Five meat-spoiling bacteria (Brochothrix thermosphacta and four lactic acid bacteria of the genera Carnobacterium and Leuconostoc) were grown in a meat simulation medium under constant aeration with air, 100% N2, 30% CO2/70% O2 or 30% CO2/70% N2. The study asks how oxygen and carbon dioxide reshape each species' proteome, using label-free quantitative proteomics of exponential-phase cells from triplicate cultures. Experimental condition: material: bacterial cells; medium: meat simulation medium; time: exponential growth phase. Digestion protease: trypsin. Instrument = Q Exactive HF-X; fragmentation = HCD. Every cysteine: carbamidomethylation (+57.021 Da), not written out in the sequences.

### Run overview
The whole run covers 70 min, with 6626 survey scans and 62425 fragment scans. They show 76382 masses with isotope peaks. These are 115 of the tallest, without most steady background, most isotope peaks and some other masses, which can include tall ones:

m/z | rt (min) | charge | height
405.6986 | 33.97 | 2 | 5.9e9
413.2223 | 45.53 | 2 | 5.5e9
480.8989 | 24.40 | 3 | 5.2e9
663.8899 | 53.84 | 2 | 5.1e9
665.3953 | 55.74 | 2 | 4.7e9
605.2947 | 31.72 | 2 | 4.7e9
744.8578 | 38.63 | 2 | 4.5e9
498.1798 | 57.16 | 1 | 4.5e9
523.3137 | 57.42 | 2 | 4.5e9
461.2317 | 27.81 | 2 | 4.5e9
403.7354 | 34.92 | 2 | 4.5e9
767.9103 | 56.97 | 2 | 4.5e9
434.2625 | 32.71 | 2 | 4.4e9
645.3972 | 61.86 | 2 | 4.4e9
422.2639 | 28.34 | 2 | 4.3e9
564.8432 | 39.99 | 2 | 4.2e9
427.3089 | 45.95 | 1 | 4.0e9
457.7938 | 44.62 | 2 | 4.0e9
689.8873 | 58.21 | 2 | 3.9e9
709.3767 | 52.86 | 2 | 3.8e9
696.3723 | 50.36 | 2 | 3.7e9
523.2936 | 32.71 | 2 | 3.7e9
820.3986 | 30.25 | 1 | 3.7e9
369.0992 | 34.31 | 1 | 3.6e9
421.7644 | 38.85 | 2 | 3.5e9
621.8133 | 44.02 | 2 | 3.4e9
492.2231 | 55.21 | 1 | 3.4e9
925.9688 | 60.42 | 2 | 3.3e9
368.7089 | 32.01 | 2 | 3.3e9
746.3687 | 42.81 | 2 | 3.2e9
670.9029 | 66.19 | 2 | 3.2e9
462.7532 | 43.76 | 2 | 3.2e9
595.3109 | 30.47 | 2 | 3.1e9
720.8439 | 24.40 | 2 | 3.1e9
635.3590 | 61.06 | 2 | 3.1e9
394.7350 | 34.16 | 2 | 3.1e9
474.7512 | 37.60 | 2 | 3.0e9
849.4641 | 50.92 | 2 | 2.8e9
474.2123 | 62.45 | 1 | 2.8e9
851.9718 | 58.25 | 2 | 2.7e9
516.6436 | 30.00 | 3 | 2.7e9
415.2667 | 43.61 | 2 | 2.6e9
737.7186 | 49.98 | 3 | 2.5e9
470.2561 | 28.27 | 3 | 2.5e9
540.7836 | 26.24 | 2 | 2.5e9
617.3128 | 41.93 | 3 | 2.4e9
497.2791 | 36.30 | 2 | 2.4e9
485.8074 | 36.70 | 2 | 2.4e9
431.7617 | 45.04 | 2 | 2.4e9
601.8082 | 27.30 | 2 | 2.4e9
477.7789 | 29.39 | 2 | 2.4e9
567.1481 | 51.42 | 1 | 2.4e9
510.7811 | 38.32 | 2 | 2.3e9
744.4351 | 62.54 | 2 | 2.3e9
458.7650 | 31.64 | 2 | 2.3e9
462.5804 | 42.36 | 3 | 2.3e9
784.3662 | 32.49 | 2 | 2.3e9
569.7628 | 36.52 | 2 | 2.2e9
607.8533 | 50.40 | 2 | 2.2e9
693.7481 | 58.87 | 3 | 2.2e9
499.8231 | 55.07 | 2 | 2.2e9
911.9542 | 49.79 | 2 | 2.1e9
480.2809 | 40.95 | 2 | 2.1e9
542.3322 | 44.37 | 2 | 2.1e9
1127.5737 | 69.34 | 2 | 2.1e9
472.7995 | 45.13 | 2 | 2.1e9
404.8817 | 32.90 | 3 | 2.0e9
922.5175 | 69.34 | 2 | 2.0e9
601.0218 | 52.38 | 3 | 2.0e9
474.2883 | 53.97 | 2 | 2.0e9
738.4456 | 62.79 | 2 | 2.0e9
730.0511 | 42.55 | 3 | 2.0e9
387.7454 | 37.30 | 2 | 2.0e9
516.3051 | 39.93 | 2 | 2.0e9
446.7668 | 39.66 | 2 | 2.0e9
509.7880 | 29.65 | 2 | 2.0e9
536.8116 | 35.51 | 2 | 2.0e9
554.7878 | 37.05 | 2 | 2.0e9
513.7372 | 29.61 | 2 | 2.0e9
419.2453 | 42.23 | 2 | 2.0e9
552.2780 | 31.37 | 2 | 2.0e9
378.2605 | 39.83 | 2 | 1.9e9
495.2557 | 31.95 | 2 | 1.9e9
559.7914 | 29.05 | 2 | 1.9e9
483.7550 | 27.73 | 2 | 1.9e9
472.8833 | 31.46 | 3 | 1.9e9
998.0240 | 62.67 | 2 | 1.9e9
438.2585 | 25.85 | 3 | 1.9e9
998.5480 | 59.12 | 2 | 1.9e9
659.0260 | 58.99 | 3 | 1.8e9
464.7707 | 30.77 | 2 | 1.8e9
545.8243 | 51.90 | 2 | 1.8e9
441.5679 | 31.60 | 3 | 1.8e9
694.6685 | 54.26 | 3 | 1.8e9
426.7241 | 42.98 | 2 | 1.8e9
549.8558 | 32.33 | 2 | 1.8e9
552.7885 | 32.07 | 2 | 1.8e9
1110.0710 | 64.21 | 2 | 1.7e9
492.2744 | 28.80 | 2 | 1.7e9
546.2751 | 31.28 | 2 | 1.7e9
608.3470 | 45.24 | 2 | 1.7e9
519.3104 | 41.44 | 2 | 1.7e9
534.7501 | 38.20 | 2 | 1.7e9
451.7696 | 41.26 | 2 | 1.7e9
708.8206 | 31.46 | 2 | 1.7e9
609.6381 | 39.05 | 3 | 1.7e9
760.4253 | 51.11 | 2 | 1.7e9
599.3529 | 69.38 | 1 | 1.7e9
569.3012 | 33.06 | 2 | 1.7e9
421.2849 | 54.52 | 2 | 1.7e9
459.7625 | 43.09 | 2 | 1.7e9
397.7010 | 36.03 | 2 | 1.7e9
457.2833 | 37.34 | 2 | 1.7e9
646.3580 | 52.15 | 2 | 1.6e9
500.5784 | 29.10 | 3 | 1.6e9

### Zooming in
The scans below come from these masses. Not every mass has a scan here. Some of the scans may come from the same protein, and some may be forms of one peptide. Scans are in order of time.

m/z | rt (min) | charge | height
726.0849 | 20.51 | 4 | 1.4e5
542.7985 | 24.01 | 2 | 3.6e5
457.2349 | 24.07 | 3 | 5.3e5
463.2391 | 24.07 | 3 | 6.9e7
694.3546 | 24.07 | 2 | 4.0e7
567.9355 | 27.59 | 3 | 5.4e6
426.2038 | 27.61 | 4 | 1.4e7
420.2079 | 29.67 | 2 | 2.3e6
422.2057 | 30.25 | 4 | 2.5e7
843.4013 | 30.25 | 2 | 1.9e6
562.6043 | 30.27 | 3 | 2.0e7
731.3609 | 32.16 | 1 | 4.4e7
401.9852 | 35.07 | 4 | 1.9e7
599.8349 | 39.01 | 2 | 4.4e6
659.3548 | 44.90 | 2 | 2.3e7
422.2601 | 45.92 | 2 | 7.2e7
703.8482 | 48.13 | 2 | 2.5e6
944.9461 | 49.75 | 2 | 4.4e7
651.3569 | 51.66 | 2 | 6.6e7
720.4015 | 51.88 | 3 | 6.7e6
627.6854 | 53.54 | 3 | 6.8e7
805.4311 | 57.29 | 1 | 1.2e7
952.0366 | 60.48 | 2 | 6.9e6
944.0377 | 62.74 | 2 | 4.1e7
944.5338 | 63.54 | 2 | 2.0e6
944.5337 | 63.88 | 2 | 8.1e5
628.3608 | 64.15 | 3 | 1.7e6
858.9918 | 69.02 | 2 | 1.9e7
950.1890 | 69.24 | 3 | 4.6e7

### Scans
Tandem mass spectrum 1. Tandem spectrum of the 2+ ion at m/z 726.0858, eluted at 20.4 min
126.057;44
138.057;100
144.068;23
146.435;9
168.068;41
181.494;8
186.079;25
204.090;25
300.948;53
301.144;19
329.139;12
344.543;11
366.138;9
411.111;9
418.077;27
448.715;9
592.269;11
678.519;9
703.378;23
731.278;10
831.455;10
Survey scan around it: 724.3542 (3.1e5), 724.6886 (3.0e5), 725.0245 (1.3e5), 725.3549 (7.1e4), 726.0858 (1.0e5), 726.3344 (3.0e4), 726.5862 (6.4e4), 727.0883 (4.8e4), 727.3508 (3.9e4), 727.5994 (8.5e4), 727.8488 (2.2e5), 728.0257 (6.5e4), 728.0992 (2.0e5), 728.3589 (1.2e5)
Interpreted peaks: none made
Candidates: no peptide assigned

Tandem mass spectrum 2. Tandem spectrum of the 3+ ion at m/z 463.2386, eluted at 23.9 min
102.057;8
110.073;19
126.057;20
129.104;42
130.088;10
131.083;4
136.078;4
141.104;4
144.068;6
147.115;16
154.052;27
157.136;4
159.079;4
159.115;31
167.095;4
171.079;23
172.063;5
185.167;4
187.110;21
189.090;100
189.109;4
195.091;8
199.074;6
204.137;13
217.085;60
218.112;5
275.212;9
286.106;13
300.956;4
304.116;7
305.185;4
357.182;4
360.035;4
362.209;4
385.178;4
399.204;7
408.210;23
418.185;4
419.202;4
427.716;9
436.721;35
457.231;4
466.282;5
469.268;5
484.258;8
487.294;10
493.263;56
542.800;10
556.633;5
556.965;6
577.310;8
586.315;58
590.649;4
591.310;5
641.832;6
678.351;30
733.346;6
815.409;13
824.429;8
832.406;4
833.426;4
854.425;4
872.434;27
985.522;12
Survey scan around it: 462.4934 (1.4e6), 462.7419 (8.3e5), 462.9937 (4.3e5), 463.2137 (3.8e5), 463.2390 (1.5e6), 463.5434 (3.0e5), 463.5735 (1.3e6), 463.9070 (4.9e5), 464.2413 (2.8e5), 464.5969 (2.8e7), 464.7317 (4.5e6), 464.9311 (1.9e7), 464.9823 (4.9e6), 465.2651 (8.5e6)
Interpreted peaks:
y1	147.115
y2	204.137
y3	305.185
y4	362.209
y7	678.351
y8	815.409
y8^2	408.210
y9	872.434
y9^2	436.721
y10	985.522
y10^2	493.263
y11^2	542.800
y12^2	586.315
b2	217.085
b3	304.116
y1-18	129.104
y1-17	130.088
y2-17	187.110
y8-18^2	399.204
y9-18	854.425
y9-18^2	427.716
y10-18^2	484.258
y12-18^2	577.310
y13-18^2	641.832
b2-18	199.074
b3-18	286.106
b4-18	385.178
a2	189.090
prec-18^3	457.231
internal TG-28	131.083
internal TG	159.079
internal GH-28	167.095
internal GH	195.091
imm E	102.057
imm H	110.073
Candidates:
1) SESVIGHSQTGTGK	confident
From: DEAD-box ATP-dependent RNA helicase CshB (cshB, A0AAW9K4T5)

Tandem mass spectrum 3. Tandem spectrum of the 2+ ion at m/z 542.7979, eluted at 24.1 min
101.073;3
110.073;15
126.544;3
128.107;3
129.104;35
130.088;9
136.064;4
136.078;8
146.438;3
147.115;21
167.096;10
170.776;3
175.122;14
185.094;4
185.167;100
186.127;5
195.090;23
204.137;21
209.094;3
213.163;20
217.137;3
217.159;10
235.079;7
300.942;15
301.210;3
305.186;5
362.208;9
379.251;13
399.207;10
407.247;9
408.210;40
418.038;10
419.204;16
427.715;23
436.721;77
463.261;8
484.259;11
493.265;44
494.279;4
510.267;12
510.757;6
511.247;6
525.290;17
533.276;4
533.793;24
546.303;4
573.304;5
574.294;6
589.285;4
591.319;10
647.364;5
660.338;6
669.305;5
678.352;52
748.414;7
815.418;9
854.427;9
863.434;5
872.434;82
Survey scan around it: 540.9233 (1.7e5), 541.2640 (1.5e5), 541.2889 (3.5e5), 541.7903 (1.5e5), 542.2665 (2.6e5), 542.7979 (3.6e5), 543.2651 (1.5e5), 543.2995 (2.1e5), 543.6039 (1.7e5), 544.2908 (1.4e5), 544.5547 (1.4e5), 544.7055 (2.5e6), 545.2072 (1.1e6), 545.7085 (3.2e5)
Against scan 2, the neutral mass is about 303.11 Da lighter. Recurring here: that scan's y3, y4, y7, y8, y8^2, y9, y9^2 and y10^2.
Interpreted peaks:
y1	147.115
y2	204.137
y3	305.186
y4	362.208
y5	463.261
y6	591.319
y7	678.352
y8	815.418
y8^2	408.210
y9	872.434
y9^2	436.721
y10^2	493.265
b2	213.163
b4	407.247
b5	494.279
y1-18	129.104
y1-17	130.088
y2-18	186.127
y6-18	573.304
y6-17	574.294
y7-18	660.338
y8-18^2	399.207
y9-18	854.427
y9-18^2	427.715
y10-18^2	484.259
a2	185.167
a4	379.251
prec-18^2	533.793
internal GH-28	167.096
internal GH	195.090
imm Q	101.073
imm H	110.073
Candidates:
1) VIGHSQTGTGK	confident
From: DEAD-box ATP-dependent RNA helicase CshB (cshB, A0AAW9K4T5)

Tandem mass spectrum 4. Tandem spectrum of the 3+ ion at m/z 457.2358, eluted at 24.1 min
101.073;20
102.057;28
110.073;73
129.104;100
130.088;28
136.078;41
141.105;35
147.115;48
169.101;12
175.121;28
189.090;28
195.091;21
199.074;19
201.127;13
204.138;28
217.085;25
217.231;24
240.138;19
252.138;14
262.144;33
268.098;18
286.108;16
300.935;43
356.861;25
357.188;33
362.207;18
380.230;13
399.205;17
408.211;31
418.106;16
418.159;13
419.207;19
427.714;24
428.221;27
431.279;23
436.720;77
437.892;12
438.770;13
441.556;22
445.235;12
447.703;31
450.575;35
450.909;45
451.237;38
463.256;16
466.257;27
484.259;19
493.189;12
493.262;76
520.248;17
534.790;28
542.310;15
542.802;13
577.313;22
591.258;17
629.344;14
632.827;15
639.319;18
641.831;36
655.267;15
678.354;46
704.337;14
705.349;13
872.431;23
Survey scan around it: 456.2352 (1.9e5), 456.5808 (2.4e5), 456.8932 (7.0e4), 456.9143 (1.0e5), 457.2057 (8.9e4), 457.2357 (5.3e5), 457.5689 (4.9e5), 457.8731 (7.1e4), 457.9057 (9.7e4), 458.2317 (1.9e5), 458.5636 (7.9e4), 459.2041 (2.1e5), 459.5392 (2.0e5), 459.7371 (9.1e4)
Against scan 2, the neutral mass is about 18.01 Da lighter. The peaks in common include scan 2's y2, y4, y7, y8^2, y9, y9^2, y10^2 and y11^2. Shifted by that mass, divided by the ion's charge: that scan's b3 to 286.108, y12^2 to 577.313.
Interpreted peaks:
y1	147.115
y2	204.138
y4	362.207
y5	463.256
y7	678.354
y8^2	408.211
y9	872.431
y9^2	436.720
y10^2	493.262
y11^2	542.802
y12^2	577.313
y13^2	641.831
y13^3	428.221
b2	217.085
b3	286.108
y1-18	129.104
y1-17	130.088
y8-18^2	399.205
y9-18^2	427.714
y10-18^2	484.259
y13-18^2	632.827
b2-18	199.074
b3-18	268.098
a2	189.090
prec-18^3	451.237
internal S(-h2o)V-28	141.105
internal S(-h2o)V	169.101
internal GH	195.091
imm Q	101.073
imm E	102.057
imm H	110.073
Candidates:
1) SES(-h2o)VIGHSQTGTGK	fairly confident
From: DEAD-box ATP-dependent RNA helicase CshB (cshB, A0AAW9K4T5)

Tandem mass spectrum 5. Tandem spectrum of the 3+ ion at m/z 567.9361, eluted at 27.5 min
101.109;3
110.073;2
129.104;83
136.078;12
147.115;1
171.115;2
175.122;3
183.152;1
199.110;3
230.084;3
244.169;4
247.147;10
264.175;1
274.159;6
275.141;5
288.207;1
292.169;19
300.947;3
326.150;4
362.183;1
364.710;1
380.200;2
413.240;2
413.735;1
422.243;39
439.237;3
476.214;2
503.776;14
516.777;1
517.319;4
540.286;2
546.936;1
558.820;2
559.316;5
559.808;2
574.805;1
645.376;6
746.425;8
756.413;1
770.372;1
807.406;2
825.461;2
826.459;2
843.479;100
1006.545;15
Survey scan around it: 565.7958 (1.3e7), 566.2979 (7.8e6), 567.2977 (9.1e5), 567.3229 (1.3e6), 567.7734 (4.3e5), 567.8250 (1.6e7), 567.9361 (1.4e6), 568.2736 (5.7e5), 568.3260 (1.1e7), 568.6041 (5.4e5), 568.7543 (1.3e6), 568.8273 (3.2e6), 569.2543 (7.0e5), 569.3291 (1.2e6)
Interpreted peaks:
y1	147.115
y2	244.169
y9^2	574.805
imm H	110.073
imm Y	136.078
Candidates:
1) YM(ox)ENPHYEHIQPK	fairly confident
From: DEAD-box ATP-dependent RNA helicase CshB (cshB, A0AAW9K4T5)

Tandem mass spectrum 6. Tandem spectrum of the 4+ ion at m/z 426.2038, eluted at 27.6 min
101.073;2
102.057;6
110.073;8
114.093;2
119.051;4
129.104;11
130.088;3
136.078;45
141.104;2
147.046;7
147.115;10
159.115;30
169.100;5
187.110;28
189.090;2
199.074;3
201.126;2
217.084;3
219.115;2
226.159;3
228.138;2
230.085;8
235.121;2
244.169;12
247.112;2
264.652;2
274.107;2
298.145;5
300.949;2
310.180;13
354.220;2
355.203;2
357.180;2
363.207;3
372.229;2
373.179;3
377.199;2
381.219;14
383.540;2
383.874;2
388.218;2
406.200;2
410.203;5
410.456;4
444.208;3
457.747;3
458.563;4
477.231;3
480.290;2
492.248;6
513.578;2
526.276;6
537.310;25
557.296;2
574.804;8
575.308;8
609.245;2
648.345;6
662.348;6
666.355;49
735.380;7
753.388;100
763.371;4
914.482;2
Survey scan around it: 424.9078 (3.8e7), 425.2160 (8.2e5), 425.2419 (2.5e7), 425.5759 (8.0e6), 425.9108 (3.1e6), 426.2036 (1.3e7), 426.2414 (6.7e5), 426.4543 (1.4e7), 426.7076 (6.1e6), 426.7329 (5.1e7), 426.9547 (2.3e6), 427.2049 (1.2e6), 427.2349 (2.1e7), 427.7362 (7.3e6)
The same neutral mass as scan 5, in a different charge state and at about the same time. Shared peaks include scan 5's y1, y2 and y9^2.
Interpreted peaks:
y1	147.115
y2	244.169
y3	372.229
y7	914.482
y7^2	457.747
y8^2	526.276
y9^2	574.804
y9^3	383.540
y12^3	513.578
b9^2	609.245
y1-18	129.104
y1-17	130.088
y2-18	226.159
y3-18	354.220
y3-17	355.203
b2-64	247.112
prec-64^4	410.203
imm Q	101.073
imm E	102.057
imm H	110.073
imm Y	136.078
y9^3 iso1	383.874
prec-64^4 iso1	410.456
y9^2 iso1	575.308
Candidates:
1) YM(ox)ENPHYEHIQPK	confident
From: DEAD-box ATP-dependent RNA helicase CshB (cshB, A0AAW9K4T5)
Probable second peptide in the scan: VSEGVAYK (2+), giving b2 187.110, y2 310.180, b4 373.179, y3 381.219, y4 480.290, y5 537.310, y6 666.355, y7 753.388

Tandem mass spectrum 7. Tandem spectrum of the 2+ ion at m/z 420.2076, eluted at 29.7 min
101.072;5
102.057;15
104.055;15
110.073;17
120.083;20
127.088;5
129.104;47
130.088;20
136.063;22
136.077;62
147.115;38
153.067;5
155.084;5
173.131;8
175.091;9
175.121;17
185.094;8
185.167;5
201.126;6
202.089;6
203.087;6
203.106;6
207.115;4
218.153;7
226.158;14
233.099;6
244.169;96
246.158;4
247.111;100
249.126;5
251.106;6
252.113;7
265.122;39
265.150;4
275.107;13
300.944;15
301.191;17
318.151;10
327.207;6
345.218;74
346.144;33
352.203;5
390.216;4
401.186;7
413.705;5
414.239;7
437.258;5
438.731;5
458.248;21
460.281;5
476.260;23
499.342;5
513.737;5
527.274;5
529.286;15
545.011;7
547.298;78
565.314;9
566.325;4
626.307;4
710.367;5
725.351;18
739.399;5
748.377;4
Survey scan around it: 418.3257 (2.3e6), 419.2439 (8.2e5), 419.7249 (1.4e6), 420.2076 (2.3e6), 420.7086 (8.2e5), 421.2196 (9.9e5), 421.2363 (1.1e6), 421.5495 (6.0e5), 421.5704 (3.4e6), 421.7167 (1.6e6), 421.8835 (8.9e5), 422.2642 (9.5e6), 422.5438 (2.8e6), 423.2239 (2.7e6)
Interpreted peaks:
y1	147.115
y2	244.169
y3	345.218
y4	476.260
y5	547.298
y6	710.367
y1-18	129.104
y1-17	130.088
y2-18	226.158
y3-18	327.207
y4-18	458.248
y5-18	529.286
y5-18^2	265.150
b2-18	275.107
b3-18	346.144
a1	102.057
a2	265.122
internal AM-28	175.091
internal AM	203.087
internal MT	233.099
imm M	104.055
imm Y	136.077
Candidates:
1) EYAMTPK	confident
From: AraC family transcriptional regulator (RAK27_04125, A0AAW9JQI8)

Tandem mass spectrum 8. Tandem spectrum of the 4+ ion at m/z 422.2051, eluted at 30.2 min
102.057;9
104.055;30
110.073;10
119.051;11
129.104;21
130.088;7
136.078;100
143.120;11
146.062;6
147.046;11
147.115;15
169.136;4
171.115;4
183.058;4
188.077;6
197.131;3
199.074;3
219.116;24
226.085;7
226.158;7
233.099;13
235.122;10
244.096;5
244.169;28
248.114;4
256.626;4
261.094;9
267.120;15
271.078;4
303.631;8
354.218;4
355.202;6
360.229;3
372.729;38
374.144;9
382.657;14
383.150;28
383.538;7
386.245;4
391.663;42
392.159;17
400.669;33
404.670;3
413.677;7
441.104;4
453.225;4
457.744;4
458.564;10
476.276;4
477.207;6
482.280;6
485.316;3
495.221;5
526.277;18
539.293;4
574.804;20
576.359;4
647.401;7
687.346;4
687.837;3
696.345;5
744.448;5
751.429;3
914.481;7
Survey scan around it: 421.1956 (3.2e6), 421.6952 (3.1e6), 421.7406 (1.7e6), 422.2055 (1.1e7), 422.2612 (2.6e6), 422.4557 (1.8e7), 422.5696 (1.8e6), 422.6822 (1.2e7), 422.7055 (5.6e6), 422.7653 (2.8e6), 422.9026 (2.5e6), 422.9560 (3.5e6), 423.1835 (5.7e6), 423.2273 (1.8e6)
Against scan 6, this peptide measures about 15.99 Da lighter. The peaks in common include that scan's y1, y2, y7, y7^2, y8^2, y9^2 and y9^3.
Interpreted peaks:
y1	147.115
y2	244.169
y4	485.316
y7	914.481
y7^2	457.744
y8^2	526.277
y9^2	574.804
y9^3	383.538
y11^2	696.345
y1-18	129.104
y1-17	130.088
y2-18	226.158
y3-18	354.218
y3-17	355.202
y11-18^2	687.346
y11-17^2	687.837
a2	267.120
imm E	102.057
imm M	104.055
imm H	110.073
imm Y	136.078
Candidates:
1) YMENPHYEHIQPK	confident
From: DEAD-box ATP-dependent RNA helicase CshB (cshB, A0AAW9K4T5)

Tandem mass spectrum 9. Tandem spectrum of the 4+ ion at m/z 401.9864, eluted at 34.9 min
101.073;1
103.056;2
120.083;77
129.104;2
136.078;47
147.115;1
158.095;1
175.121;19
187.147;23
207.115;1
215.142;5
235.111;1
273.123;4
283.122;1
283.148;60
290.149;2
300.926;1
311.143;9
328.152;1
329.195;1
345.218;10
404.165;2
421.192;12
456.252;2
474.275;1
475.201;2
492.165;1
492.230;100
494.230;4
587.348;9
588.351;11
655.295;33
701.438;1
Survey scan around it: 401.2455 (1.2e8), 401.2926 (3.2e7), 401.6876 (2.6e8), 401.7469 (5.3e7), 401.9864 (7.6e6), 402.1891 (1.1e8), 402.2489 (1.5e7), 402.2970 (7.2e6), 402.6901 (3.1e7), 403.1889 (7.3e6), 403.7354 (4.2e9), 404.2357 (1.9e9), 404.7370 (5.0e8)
Interpreted peaks: none made
Candidates: unidentified

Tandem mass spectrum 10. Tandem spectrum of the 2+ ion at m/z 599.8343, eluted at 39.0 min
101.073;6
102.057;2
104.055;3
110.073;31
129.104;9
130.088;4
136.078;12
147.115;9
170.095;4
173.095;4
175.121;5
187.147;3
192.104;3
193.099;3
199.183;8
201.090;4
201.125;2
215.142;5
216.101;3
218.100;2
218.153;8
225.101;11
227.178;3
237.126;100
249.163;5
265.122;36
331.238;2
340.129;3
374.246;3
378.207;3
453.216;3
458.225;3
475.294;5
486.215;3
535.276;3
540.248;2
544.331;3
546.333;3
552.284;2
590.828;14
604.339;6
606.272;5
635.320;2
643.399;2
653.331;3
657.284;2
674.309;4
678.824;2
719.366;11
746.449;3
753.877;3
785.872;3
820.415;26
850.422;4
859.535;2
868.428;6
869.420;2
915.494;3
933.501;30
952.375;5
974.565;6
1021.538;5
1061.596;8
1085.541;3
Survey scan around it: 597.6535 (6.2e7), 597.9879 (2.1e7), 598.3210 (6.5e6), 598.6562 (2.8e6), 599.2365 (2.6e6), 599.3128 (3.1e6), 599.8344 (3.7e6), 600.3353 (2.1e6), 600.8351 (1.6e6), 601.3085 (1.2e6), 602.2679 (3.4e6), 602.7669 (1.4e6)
Interpreted peaks:
y1	147.115
y2	218.153
y3	331.238
y5	546.333
y7	746.449
y8	859.535
y9	974.565
y10	1061.596
b2	225.101
b3	340.129
b4	453.216
b5	540.248
b6	653.331
b8	868.428
y1-18	129.104
y1-17	130.088
y2-17	201.125
b6-18	635.320
b8-18	850.422
prec-18^2	590.828
imm Q	101.073
imm H	110.073
Candidates:
1) HSDLSISQIAK	confident
From: AraC family transcriptional regulator (RAK27_04125, A0AAW9JQI8)
Probable second peptide in the scan: TYLTDETNIK (2+), giving b2 265.122, y3 374.246, b3 378.207, y4 475.294, y5 604.339, y6 719.366, y7 820.415, y8 933.501

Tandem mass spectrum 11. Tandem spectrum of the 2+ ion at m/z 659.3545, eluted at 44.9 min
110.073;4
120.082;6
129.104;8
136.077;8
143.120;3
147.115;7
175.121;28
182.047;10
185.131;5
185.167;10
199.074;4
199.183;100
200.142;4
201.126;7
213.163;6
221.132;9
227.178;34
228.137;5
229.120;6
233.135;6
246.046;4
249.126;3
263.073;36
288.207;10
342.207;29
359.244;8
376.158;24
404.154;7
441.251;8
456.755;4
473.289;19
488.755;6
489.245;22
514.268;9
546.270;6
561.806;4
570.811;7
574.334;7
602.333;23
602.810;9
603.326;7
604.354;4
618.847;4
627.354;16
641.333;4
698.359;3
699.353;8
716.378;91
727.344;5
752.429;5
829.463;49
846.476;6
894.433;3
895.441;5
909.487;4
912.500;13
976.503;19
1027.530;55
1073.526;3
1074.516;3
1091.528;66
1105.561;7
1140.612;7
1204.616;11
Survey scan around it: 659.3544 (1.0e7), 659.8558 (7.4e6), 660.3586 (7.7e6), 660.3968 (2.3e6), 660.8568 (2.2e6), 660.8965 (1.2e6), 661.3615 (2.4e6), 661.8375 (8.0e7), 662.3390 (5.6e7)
Interpreted peaks:
y1	175.121
y2	288.207
y3	359.244
y4	473.289
y7	829.463
y8	976.503
y8^2	488.755
y9	1091.528
y9^2	546.270
y10	1204.616
y10^2	602.810
b2	227.178
b3	342.207
b4	489.245
b5	602.333
b6	716.378
y6-17	699.353
y8-64	912.500
y8-64^2	456.755
y9-64	1027.530
y9-18	1073.526
y9-64^2	514.268
y10-64	1140.612
y10-64^2	570.811
b6-18	698.359
a2	199.183
a5	574.334
prec-64^2	627.354
internal AL	185.131
internal IN-28	200.142
internal LD-28	201.126
internal IN	228.137
internal LD	229.120
internal DM(ox)	263.073
internal LDM(ox)	376.158
Candidates:
1) ILDM(ox)INENALR	confident
From: DEAD-box ATP-dependent RNA helicase CshB (cshB, A0AAW9K4T5)

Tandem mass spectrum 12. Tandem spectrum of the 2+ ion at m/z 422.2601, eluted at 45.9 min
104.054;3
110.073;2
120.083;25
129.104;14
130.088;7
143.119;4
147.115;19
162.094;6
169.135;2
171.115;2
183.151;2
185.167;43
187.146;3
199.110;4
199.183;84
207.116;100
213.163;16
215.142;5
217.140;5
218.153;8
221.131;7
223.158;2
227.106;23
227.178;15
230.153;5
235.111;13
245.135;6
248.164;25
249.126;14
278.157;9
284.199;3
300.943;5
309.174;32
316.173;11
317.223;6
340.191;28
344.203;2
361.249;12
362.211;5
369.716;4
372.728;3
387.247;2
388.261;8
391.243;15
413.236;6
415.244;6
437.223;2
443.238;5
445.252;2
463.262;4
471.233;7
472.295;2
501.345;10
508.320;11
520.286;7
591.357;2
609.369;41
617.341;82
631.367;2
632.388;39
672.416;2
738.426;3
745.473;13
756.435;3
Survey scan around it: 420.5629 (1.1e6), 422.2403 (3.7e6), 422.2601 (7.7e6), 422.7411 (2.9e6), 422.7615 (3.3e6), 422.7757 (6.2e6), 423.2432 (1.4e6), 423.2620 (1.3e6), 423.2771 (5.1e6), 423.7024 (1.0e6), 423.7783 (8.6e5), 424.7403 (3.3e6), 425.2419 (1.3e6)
Interpreted peaks:
y1	147.115
y2	278.157
y3	391.243
y4	520.286
y5	617.341
y5^2	309.174
b2	227.178
y1-18	129.104
y1-17	130.088
a2	199.183
internal IPE	340.191
internal PEIM	471.233
imm M	104.054
Candidates:
1) LIPEIMK	confident
From: DEAD-box ATP-dependent RNA helicase CshB (cshB, A0AAW9K4T5)
Probable second peptide in the scan: VLMLAVAK (2+), giving b2 213.163, y2 218.153, y3 317.223, b3 344.203, y4 388.261, y5 501.345, y6 632.388, y7 745.473

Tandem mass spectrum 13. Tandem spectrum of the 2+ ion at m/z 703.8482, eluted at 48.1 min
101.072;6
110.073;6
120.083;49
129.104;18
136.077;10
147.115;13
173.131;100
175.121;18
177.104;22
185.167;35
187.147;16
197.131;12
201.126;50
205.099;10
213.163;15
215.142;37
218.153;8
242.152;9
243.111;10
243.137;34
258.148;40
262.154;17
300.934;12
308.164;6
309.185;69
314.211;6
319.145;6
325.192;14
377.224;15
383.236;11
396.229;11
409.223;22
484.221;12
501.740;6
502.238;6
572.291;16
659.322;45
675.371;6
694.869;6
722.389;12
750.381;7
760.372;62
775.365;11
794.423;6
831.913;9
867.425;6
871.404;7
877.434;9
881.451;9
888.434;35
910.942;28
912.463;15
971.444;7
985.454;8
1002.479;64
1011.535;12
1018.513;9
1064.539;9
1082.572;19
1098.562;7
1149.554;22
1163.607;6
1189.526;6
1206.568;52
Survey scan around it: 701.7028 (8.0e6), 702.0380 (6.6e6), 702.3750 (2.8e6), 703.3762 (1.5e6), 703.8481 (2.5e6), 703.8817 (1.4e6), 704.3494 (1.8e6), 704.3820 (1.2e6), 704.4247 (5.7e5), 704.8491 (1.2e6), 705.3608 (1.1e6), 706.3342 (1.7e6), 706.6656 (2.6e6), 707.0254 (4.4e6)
Interpreted peaks:
y1	175.121
y2	262.154
y3	409.223
y4	572.291
y5	659.322
y6	760.372
y7	888.434
y8	1002.479
y8^2	501.740
y9	1149.554
y10	1206.568
b2	201.126
b3	258.148
y7-17	871.404
y8-17	985.454
b5-17	502.238
a2	173.131
internal GF-28	177.104
internal GF	205.099
internal NQ	243.111
internal GFN	319.145
imm Q	101.072
imm F	120.083
imm Y	136.077
Candidates:
1) SLGFNQTSYFSR	confident
From: AraC family transcriptional regulator (RAK27_04125, A0AAW9JQI8)
Probable second peptide in the scan: NPIAVAEALSHER (2+), giving b3 325.192, b4 396.229, y8 912.463, y9 1011.535, y10 1082.572

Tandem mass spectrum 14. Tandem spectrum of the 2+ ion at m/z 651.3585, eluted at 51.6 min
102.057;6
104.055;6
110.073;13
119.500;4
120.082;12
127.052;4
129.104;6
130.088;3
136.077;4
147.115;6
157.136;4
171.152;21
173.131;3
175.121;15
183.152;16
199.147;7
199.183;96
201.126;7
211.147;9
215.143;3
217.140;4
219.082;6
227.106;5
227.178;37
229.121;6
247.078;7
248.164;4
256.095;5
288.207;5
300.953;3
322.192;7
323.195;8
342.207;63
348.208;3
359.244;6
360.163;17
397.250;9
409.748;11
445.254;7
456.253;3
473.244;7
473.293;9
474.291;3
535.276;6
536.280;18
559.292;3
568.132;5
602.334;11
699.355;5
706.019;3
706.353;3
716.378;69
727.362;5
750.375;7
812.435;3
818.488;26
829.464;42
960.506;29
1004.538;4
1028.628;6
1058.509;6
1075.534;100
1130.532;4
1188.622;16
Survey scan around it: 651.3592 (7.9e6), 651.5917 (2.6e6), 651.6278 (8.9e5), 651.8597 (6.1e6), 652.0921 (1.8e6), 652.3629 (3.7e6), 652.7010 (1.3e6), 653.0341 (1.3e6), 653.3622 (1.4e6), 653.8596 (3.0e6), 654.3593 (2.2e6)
Relative to scan 11, this peptide measures about 15.99 Da lighter. Recurring here: that scan's b2, b3, y1, y2, y3, y4 and y7. Moved by the same mass: that scan's b4 to 473.244, y8 to 960.506, y9 to 1075.534, y10 to 1188.622.
Interpreted peaks:
y1	175.121
y2	288.207
y3	359.244
y4	473.293
y5	602.334
y6	716.378
y7	829.464
y8	960.506
y9	1075.534
y10	1188.622
b2	227.178
b3	342.207
b4	473.244
y6-17	699.355
y7-17	812.435
y9-17	1058.509
a2	199.183
a4	445.254
internal LD-28	201.126
internal DM-28	219.082
internal LD	229.121
internal DM	247.078
internal LDM	360.163
imm E	102.057
imm M	104.055
Candidates:
1) ILDMINENALR	confident
From: DEAD-box ATP-dependent RNA helicase CshB (cshB, A0AAW9K4T5)

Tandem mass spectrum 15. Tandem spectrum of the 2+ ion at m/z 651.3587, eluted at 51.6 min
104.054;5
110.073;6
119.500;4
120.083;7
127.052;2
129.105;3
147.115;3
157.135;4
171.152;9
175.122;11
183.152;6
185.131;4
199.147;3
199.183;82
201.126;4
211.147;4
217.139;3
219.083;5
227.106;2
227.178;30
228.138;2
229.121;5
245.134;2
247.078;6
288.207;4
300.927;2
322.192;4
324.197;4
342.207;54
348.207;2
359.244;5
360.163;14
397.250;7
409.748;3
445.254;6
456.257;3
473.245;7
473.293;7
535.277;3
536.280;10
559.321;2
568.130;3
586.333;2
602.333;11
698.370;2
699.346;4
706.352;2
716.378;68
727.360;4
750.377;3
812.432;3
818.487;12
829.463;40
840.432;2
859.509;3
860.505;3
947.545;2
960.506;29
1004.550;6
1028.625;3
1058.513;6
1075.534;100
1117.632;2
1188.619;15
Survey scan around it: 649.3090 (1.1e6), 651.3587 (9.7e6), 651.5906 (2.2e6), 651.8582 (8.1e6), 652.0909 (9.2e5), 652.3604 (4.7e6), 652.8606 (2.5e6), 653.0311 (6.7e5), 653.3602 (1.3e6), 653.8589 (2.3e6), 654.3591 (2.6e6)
Same precursor as scan 14 and at about the same time. Shared peaks include that scan's y3, y4, y5, y6, y7, y8, y9 and y10.
Interpreted peaks:
y1	175.122
y2	288.207
y3	359.244
y4	473.293
y5	602.333
y6	716.378
y7	829.463
y8	960.506
y9	1075.534
y10	1188.619
b2	227.178
b3	342.207
b4	473.245
b5	586.333
y6-18	698.370
y6-17	699.346
y7-17	812.432
y9-17	1058.513
b3-18	324.197
a2	199.183
a4	445.254
internal AL-28	157.135
internal AL	185.131
internal LD-28	201.126
internal MI-28	217.139
internal DM-28	219.083
internal IN	228.138
internal LD	229.121
internal MI	245.134
internal DM	247.078
internal LDM	360.163
imm M	104.054
Candidates:
1) ILDMINENALR	confident
From: DEAD-box ATP-dependent RNA helicase CshB (cshB, A0AAW9K4T5)

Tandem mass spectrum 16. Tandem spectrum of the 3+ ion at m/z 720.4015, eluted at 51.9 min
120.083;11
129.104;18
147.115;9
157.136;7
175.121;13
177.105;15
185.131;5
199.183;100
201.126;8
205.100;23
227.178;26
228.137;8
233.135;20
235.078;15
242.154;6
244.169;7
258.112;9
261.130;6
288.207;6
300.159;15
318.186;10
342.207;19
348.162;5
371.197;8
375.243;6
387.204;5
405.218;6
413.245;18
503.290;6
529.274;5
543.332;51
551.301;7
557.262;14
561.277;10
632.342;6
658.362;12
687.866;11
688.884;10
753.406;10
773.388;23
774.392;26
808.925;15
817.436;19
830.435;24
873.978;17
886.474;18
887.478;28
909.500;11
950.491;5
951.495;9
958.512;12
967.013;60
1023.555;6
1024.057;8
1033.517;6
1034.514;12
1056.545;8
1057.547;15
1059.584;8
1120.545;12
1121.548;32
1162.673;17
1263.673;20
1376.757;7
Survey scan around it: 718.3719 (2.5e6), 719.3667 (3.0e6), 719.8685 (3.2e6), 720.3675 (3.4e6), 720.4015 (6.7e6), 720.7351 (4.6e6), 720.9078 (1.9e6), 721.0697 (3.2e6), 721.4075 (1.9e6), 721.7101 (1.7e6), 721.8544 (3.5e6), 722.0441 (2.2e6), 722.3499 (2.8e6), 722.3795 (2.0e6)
Interpreted peaks:
y1	147.115
y4	503.290
y7	830.435
y9	1059.584
y11	1263.673
y11^2	632.342
y12	1376.757
y12^2	688.884
y13^2	753.406
y14^2	817.436
y15^2	873.978
y16^2	909.500
y17^2	967.013
y18^2	1023.555
b2	227.178
b3	342.207
b4	413.245
y1-18	129.104
y14-17^2	808.925
a2	199.183
internal AI-28	157.136
internal GF-28	177.105
internal AI	185.131
internal GF	205.100
internal VQ	228.137
internal IQ	242.154
internal QE	258.112
internal IDA	300.159
internal IGF	318.186
internal IQE	371.197
imm F	120.083
y18^2 iso1	1024.057
Candidates:
1) LIDAIQEIGFTKPTEVQEK	confident
From: DEAD-box ATP-dependent RNA helicase CshB (cshB, A0AAW9K4T5)

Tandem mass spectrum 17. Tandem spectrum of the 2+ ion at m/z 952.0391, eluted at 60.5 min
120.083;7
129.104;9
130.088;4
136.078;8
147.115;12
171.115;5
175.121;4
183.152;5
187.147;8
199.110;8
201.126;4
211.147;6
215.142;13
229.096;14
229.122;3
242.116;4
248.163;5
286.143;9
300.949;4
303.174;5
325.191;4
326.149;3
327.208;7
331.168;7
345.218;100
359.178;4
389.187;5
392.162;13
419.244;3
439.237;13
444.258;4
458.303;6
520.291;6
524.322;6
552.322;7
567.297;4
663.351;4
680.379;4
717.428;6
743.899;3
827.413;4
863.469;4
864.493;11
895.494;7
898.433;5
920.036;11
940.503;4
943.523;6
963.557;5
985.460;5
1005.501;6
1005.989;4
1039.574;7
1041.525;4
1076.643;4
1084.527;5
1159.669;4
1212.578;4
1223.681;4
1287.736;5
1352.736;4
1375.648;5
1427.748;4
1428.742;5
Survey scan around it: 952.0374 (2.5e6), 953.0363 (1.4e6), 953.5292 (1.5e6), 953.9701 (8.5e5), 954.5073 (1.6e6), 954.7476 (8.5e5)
Interpreted peaks:
y1	147.115
y2	248.163
y3	345.218
y4	458.303
y7	717.428
y8	864.493
y9	963.557
y10	1076.643
y11	1223.681
y16^2	895.494
b2	211.147
b3	325.191
b4	439.237
b5	552.322
b6	680.379
b7	827.413
b8	940.503
b9	1039.574
y1-18	129.104
y1-17	130.088
y3-18	327.208
b6-17	663.351
b13-18	1427.748
b13-17	1428.742
a2	183.152
a5	524.322
prec-64^2	920.036
prec-17^2	943.523
internal PT-28	171.115
internal TI-28	187.147
internal PT	199.110
internal TI	215.142
internal NN	229.096
internal PNN	326.149
internal LQM(ox)	389.187
internal PNNLQ	567.297
imm F	120.083
Candidates:
1) LPNNLQM(ox)LVFSATIPTK	confident
From: DEAD-box ATP-dependent RNA helicase CshB (cshB, A0AAW9K4T5)

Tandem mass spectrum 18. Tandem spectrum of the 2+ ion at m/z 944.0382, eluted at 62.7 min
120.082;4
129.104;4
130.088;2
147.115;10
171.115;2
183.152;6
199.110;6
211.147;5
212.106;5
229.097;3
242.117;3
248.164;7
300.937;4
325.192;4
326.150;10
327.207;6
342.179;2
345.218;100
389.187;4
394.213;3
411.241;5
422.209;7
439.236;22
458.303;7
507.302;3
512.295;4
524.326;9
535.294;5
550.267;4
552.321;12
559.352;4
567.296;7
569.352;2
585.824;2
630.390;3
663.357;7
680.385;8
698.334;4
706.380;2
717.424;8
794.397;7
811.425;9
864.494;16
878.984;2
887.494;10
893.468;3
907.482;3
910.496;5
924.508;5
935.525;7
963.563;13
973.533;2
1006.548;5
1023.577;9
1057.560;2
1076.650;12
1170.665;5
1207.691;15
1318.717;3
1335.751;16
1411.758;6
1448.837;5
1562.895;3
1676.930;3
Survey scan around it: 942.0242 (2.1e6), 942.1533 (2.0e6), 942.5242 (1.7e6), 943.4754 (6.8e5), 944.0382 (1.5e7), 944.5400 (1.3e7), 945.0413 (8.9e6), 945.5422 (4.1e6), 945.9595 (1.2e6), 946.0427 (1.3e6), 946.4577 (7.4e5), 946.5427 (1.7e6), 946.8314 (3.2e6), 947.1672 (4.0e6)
Relative to scan 17, this peptide measures about 16.00 Da lighter. Recurring here: that scan's y1, y2, y3, y4, y7, y8, y9 and y10. Moved by the same mass, divided by the ion's charge: that scan's b7 to 811.425, b8 to 924.508, b9 to 1023.577, y11 to 1207.691, y16^2 to 887.494.
Interpreted peaks:
y1	147.115
y2	248.164
y3	345.218
y4	458.303
y5	559.352
y6	630.390
y7	717.424
y8	864.494
y9	963.563
y10	1076.650
y11	1207.691
y12	1335.751
y13	1448.837
y14	1562.895
y15	1676.930
y16^2	887.494
b2	211.147
b3	325.192
b4	439.236
b5	552.321
b6	680.385
b7	811.425
b8	924.508
b9	1023.577
y1-18	129.104
y1-17	130.088
y3-18	327.207
y12-17	1318.717
y16-17^2	878.984
b4-17	422.209
b5-17	535.294
b6-17	663.357
b7-17	794.397
b8-17	907.482
b9-17	1006.548
b13-18	1411.758
a2	183.152
a4	411.241
a5	524.326
prec-17^2	935.525
internal PT-28	171.115
internal PT	199.110
internal PN	212.106
internal NN	229.097
internal PNN	326.150
internal NNL	342.179
internal PNNLQ	567.296
internal PNNLQM	698.334
imm F	120.082
Candidates:
1) LPNNLQMLVFSATIPTK	confident
From: DEAD-box ATP-dependent RNA helicase CshB (cshB, A0AAW9K4T5)

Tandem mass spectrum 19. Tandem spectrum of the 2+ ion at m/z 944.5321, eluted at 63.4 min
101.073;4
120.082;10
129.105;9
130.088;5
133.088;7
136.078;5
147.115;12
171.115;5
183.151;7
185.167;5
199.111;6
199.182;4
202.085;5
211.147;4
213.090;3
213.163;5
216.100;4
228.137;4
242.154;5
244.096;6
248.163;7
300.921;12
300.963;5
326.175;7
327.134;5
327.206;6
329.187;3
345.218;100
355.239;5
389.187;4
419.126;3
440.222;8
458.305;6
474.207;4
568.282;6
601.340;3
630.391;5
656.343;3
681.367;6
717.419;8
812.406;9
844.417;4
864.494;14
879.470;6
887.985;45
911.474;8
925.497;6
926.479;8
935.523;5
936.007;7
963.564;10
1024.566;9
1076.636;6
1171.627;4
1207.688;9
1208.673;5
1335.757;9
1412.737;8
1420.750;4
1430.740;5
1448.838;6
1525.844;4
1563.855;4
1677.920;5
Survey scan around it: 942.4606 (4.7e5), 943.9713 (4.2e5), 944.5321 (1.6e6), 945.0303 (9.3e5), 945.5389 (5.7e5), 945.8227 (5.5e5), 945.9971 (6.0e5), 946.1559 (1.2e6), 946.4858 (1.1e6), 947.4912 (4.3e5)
Compared with scan 18, the neutral mass is about 0.99 Da heavier. Shared peaks include that scan's y6, y7, y8, y9, y10, y11, y12 and y13. Shifted by that mass: that scan's b3 to 326.175, b4 to 440.222, b6 to 681.367, b7 to 812.406, b8 to 925.497.
Interpreted peaks:
y1	147.115
y2	248.163
y3	345.218
y4	458.305
y6	630.391
y7	717.419
y8	864.494
y9	963.564
y10	1076.636
y11	1207.688
y12	1335.757
y13	1448.838
y15	1677.920
y16^2	887.985
b2	211.147
b3	326.175
b4	440.222
b6	681.367
b7	812.406
b8	925.497
b9	1024.566
b10	1171.627
b13	1430.740
y1-18	129.105
y1-17	130.088
y3-18	327.206
y16-17^2	879.470
b13-18	1412.737
b14-18	1525.844
a2	183.151
prec-18^2	935.523
prec-17^2	936.007
internal PT-28	171.115
internal LV-28	185.167
internal PT	199.111
internal PN(deam)	213.090
internal LV	213.163
internal NL	228.137
internal LQ	242.154
internal PN(deam)N	327.134
internal PN(deam)NLQ	568.282
imm Q	101.073
imm F	120.082
Candidates:
1) LPN(deam)NLQMLVFSATIPTK	leaning
2) LPNN(deam)LQMLVFSATIPTK	doubtful
From: DEAD-box ATP-dependent RNA helicase CshB (cshB, A0AAW9K4T5)

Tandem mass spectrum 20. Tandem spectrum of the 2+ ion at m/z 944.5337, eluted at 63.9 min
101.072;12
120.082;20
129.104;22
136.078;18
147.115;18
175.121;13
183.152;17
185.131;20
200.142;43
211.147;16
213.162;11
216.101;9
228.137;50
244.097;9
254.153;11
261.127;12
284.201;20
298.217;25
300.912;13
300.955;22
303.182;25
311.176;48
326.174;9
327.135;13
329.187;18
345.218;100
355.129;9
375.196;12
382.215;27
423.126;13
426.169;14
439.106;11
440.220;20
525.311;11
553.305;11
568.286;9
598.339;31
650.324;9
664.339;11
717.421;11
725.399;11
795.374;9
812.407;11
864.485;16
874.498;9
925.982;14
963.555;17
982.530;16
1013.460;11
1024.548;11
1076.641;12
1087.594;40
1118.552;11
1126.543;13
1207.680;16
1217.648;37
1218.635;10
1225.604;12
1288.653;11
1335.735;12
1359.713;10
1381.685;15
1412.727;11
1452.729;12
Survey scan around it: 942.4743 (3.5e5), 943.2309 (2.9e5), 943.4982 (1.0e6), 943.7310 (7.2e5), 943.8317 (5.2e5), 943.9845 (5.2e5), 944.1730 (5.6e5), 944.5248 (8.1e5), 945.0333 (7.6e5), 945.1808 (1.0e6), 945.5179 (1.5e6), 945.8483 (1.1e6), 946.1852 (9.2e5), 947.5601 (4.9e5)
Relative to scan 18, the neutral mass is about 0.99 Da heavier. Shared peaks include that scan's y1, y3, y7, y8, y9, y10, y11 and y12. Moved by the same mass: scan 18's b3 to 326.174, b4 to 440.220, b5 to 553.305, b7 to 812.407, b9 to 1024.548.
Interpreted peaks:
y1	147.115
y3	345.218
y7	717.421
y8	864.485
y9	963.555
y10	1076.641
y11	1207.680
y12	1335.735
b2	211.147
b3	326.174
b4	440.220
b5	553.305
b7	812.407
b9	1024.548
y1-18	129.104
b6-17	664.339
b7-17	795.374
b13-18	1412.727
a2	183.152
a5	525.311
internal PN(deam)N	327.135
imm Q	101.072
imm F	120.082
Candidates:
1) LPN(deam)NLQMLVFSATIPTK	fairly confident
2) LPNN(deam)LQMLVFSATIPTK	doubtful
From: DEAD-box ATP-dependent RNA helicase CshB (cshB, A0AAW9K4T5)

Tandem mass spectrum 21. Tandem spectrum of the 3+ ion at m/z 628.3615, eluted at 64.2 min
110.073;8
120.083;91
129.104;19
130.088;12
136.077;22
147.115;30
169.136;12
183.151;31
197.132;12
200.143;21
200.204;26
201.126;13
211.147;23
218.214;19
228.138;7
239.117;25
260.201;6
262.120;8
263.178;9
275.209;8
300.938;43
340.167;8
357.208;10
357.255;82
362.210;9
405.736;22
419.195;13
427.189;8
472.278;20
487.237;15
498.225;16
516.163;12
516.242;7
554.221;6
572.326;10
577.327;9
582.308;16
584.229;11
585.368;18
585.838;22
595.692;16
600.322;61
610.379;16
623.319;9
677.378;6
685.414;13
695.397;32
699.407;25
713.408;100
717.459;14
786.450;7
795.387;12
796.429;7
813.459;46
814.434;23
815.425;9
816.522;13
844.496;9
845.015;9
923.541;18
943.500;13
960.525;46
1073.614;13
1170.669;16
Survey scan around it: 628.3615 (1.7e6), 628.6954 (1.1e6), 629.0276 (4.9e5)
Interpreted peaks:
y1	147.115
y2	260.201
y3	357.255
y5	585.368
y6	699.407
y7	813.459
y8	960.525
y9	1073.614
y10	1170.669
y10^2	585.838
b2	239.117
b3	340.167
b4	487.237
b5	600.322
b6	713.408
b6^2	357.208
b7^2	405.736
b8	923.541
y1-18	129.104
y1-17	130.088
y7-17	796.429
y8-17	943.500
y10-17^2	577.327
b5-18	582.308
b6-18	695.397
a5	572.326
a6	685.414
internal LP-28	183.151
internal NI-28	200.143
internal LP	211.147
internal NI	228.138
internal FN	262.120
internal TFL	362.210
imm H	110.073
imm F	120.083
Candidates:
1) THTFLLPLFNNIDPLK	confident
From: DEAD-box ATP-dependent RNA helicase CshB (cshB, A0AAW9K4T5)

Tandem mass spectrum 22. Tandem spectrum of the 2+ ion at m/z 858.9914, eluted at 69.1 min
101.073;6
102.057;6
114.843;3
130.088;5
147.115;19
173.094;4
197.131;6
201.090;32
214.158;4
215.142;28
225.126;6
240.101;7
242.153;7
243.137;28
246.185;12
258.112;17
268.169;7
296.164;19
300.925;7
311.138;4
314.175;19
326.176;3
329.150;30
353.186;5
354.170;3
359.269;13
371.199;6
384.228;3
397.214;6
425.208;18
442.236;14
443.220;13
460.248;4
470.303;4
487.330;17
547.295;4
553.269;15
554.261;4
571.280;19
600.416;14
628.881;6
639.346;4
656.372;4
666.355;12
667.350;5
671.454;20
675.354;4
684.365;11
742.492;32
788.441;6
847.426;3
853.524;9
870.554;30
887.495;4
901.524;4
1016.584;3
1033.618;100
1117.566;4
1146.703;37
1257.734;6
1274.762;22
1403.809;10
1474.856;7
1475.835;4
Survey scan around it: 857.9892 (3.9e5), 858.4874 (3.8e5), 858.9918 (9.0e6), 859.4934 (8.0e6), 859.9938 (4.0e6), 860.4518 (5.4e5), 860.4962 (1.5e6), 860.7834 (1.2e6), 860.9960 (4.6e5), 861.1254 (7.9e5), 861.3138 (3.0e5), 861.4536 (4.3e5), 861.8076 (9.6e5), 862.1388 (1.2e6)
Interpreted peaks:
y1	147.115
y2	246.185
y3	359.269
y4	487.330
y5	600.416
y6	671.454
y7	742.492
y8	870.554
y9	1033.618
y10	1146.703
y11	1274.762
y12	1403.809
y13	1474.856
b2	243.137
b3	314.175
b4	443.220
b5	571.280
b6	684.365
b7	847.426
b10	1117.566
y1-17	130.088
y4-17	470.303
y8-17	853.524
y9-17	1016.584
y11-17	1257.734
b2-18	225.126
b3-18	296.164
b4-18	425.208
b5-18	553.269
b6-18	666.355
a1	102.057
a2	215.142
a6	656.372
internal AE-28	173.094
internal AE	201.090
internal QI-28	214.158
internal EQ-18	240.101
internal QI	242.153
internal EQ	258.112
internal AEQ-18	311.138
internal AEQ	329.150
internal EQI-18	353.186
internal EQI	371.199
internal QAAL	384.228
internal LAEQ	442.236
imm Q	101.073
Candidates:
1) ELAEQIYQAALQLVK	confident
From: DEAD-box ATP-dependent RNA helicase CshB (cshB, A0AAW9K4T5)

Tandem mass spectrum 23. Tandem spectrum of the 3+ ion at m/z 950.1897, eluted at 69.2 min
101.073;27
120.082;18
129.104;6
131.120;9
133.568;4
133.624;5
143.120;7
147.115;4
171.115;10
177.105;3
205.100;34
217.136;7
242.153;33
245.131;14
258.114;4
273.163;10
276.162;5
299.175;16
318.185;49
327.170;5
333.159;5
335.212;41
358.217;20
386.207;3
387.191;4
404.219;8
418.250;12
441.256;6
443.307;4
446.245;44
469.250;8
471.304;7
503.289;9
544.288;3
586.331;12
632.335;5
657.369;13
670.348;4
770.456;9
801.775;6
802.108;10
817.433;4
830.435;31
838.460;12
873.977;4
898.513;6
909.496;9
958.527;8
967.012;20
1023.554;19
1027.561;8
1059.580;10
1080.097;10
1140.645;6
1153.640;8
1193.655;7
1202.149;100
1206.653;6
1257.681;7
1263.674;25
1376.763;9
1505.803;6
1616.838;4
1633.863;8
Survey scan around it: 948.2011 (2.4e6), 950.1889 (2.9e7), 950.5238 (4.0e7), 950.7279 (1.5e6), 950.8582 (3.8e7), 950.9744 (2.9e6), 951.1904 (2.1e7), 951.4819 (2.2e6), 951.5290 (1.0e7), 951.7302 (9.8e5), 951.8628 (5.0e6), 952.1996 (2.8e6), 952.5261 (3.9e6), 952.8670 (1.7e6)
Against scan 16, this peptide measures about 689.36 Da heavier. Shared peaks include that scan's y9, y11, y12, y14^2, y15^2, y16^2, y17^2 and y18^2.
Interpreted peaks:
y1	147.115
y2	276.162
y3	404.219
y4	503.289
y5	632.335
y7	830.435
y8	958.527
y9	1059.580
y10	1206.653
y11	1263.674
y12	1376.763
y13	1505.803
y14	1633.863
y14^2	817.433
y15^2	873.977
y16^2	909.496
y17^2	967.012
y18^2	1023.554
y19^2	1080.097
y20^2	1153.640
y21^2	1202.149
b2	205.100
b3	318.185
b4	446.245
y1-18	129.104
y3-18	386.207
y3-17	387.191
y14-17	1616.838
y21-17^2	1193.655
y22-17^2	1257.681
a2	177.105
a4	418.250
internal GL-28	143.120
internal GL	171.115
internal PF-28	217.136
internal LQ	242.153
internal PF	245.131
internal QE	258.114
internal GLQ	299.175
internal PFL	358.217
internal PFLI	471.304
internal PFLID	586.331
internal PFLIDA	657.369
imm Q	101.073
imm F	120.082
Candidates:
1) FGLQPFLIDAIQEIGFTKPTEVQEK	confident
From: DEAD-box ATP-dependent RNA helicase CshB (cshB, A0AAW9K4T5)

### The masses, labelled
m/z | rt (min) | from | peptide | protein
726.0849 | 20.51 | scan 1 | unknown | -
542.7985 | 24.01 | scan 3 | VIGHSQTGTGK | cshB
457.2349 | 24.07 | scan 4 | SES(-h2o)VIGHSQTGTGK | cshB
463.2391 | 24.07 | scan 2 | SESVIGHSQTGTGK | cshB
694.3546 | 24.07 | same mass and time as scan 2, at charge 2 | SESVIGHSQTGTGK | cshB
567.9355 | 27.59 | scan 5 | YM(ox)ENPHYEHIQPK | cshB
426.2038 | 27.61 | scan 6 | YM(ox)ENPHYEHIQPK | cshB
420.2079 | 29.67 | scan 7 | EYAMTPK | AraC family transcriptional regulator (A0AAW9JQI8)
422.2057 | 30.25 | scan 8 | YMENPHYEHIQPK | cshB
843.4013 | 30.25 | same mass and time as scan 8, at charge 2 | YMENPHYEHIQPK | cshB
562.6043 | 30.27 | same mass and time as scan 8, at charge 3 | YMENPHYEHIQPK | cshB
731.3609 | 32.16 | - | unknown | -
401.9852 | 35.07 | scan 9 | unknown | -
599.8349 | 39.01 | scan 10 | HSDLSISQIAK | AraC family transcriptional regulator (A0AAW9JQI8)
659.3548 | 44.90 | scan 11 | ILDM(ox)INENALR | cshB
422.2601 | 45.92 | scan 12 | LIPEIMK | cshB
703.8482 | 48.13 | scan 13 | SLGFNQTSYFSR | AraC family transcriptional regulator (A0AAW9JQI8)
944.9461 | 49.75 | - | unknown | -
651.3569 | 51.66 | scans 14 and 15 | ILDMINENALR | cshB
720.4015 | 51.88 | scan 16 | LIDAIQEIGFTKPTEVQEK | cshB
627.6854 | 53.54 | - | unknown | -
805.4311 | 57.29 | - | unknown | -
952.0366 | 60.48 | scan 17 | LPNNLQM(ox)LVFSATIPTK | cshB
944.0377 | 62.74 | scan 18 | LPNNLQMLVFSATIPTK | cshB
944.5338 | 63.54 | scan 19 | LPN(deam)NLQMLVFSATIPTK (site uncertain) | cshB
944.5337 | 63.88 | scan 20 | LPN(deam)NLQMLVFSATIPTK (site uncertain) | cshB
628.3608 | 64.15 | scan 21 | THTFLLPLFNNIDPLK | cshB
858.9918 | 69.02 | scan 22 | ELAEQIYQAALQLVK | cshB
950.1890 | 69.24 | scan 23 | FGLQPFLIDAIQEIGFTKPTEVQEK | cshB

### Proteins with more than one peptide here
- Scans 2, 3, 4, 5, 6, 8, 11, 12, 14, 15, 16, 17, 18, 19, 20, 21, 22 and 23: 10 peptides of DEAD-box ATP-dependent RNA helicase CshB (cshB, A0AAW9K4T5). These scans cover residues 8-69, 82-96, 135-145, 176-192 and 200-212 of its 449 residues.
- Scans 7, 10 and 13: 3 peptides of AraC family transcriptional regulator (RAK27_04125, A0AAW9JQI8). These scans cover residues 134-156 and 161-167 of its 175 residues.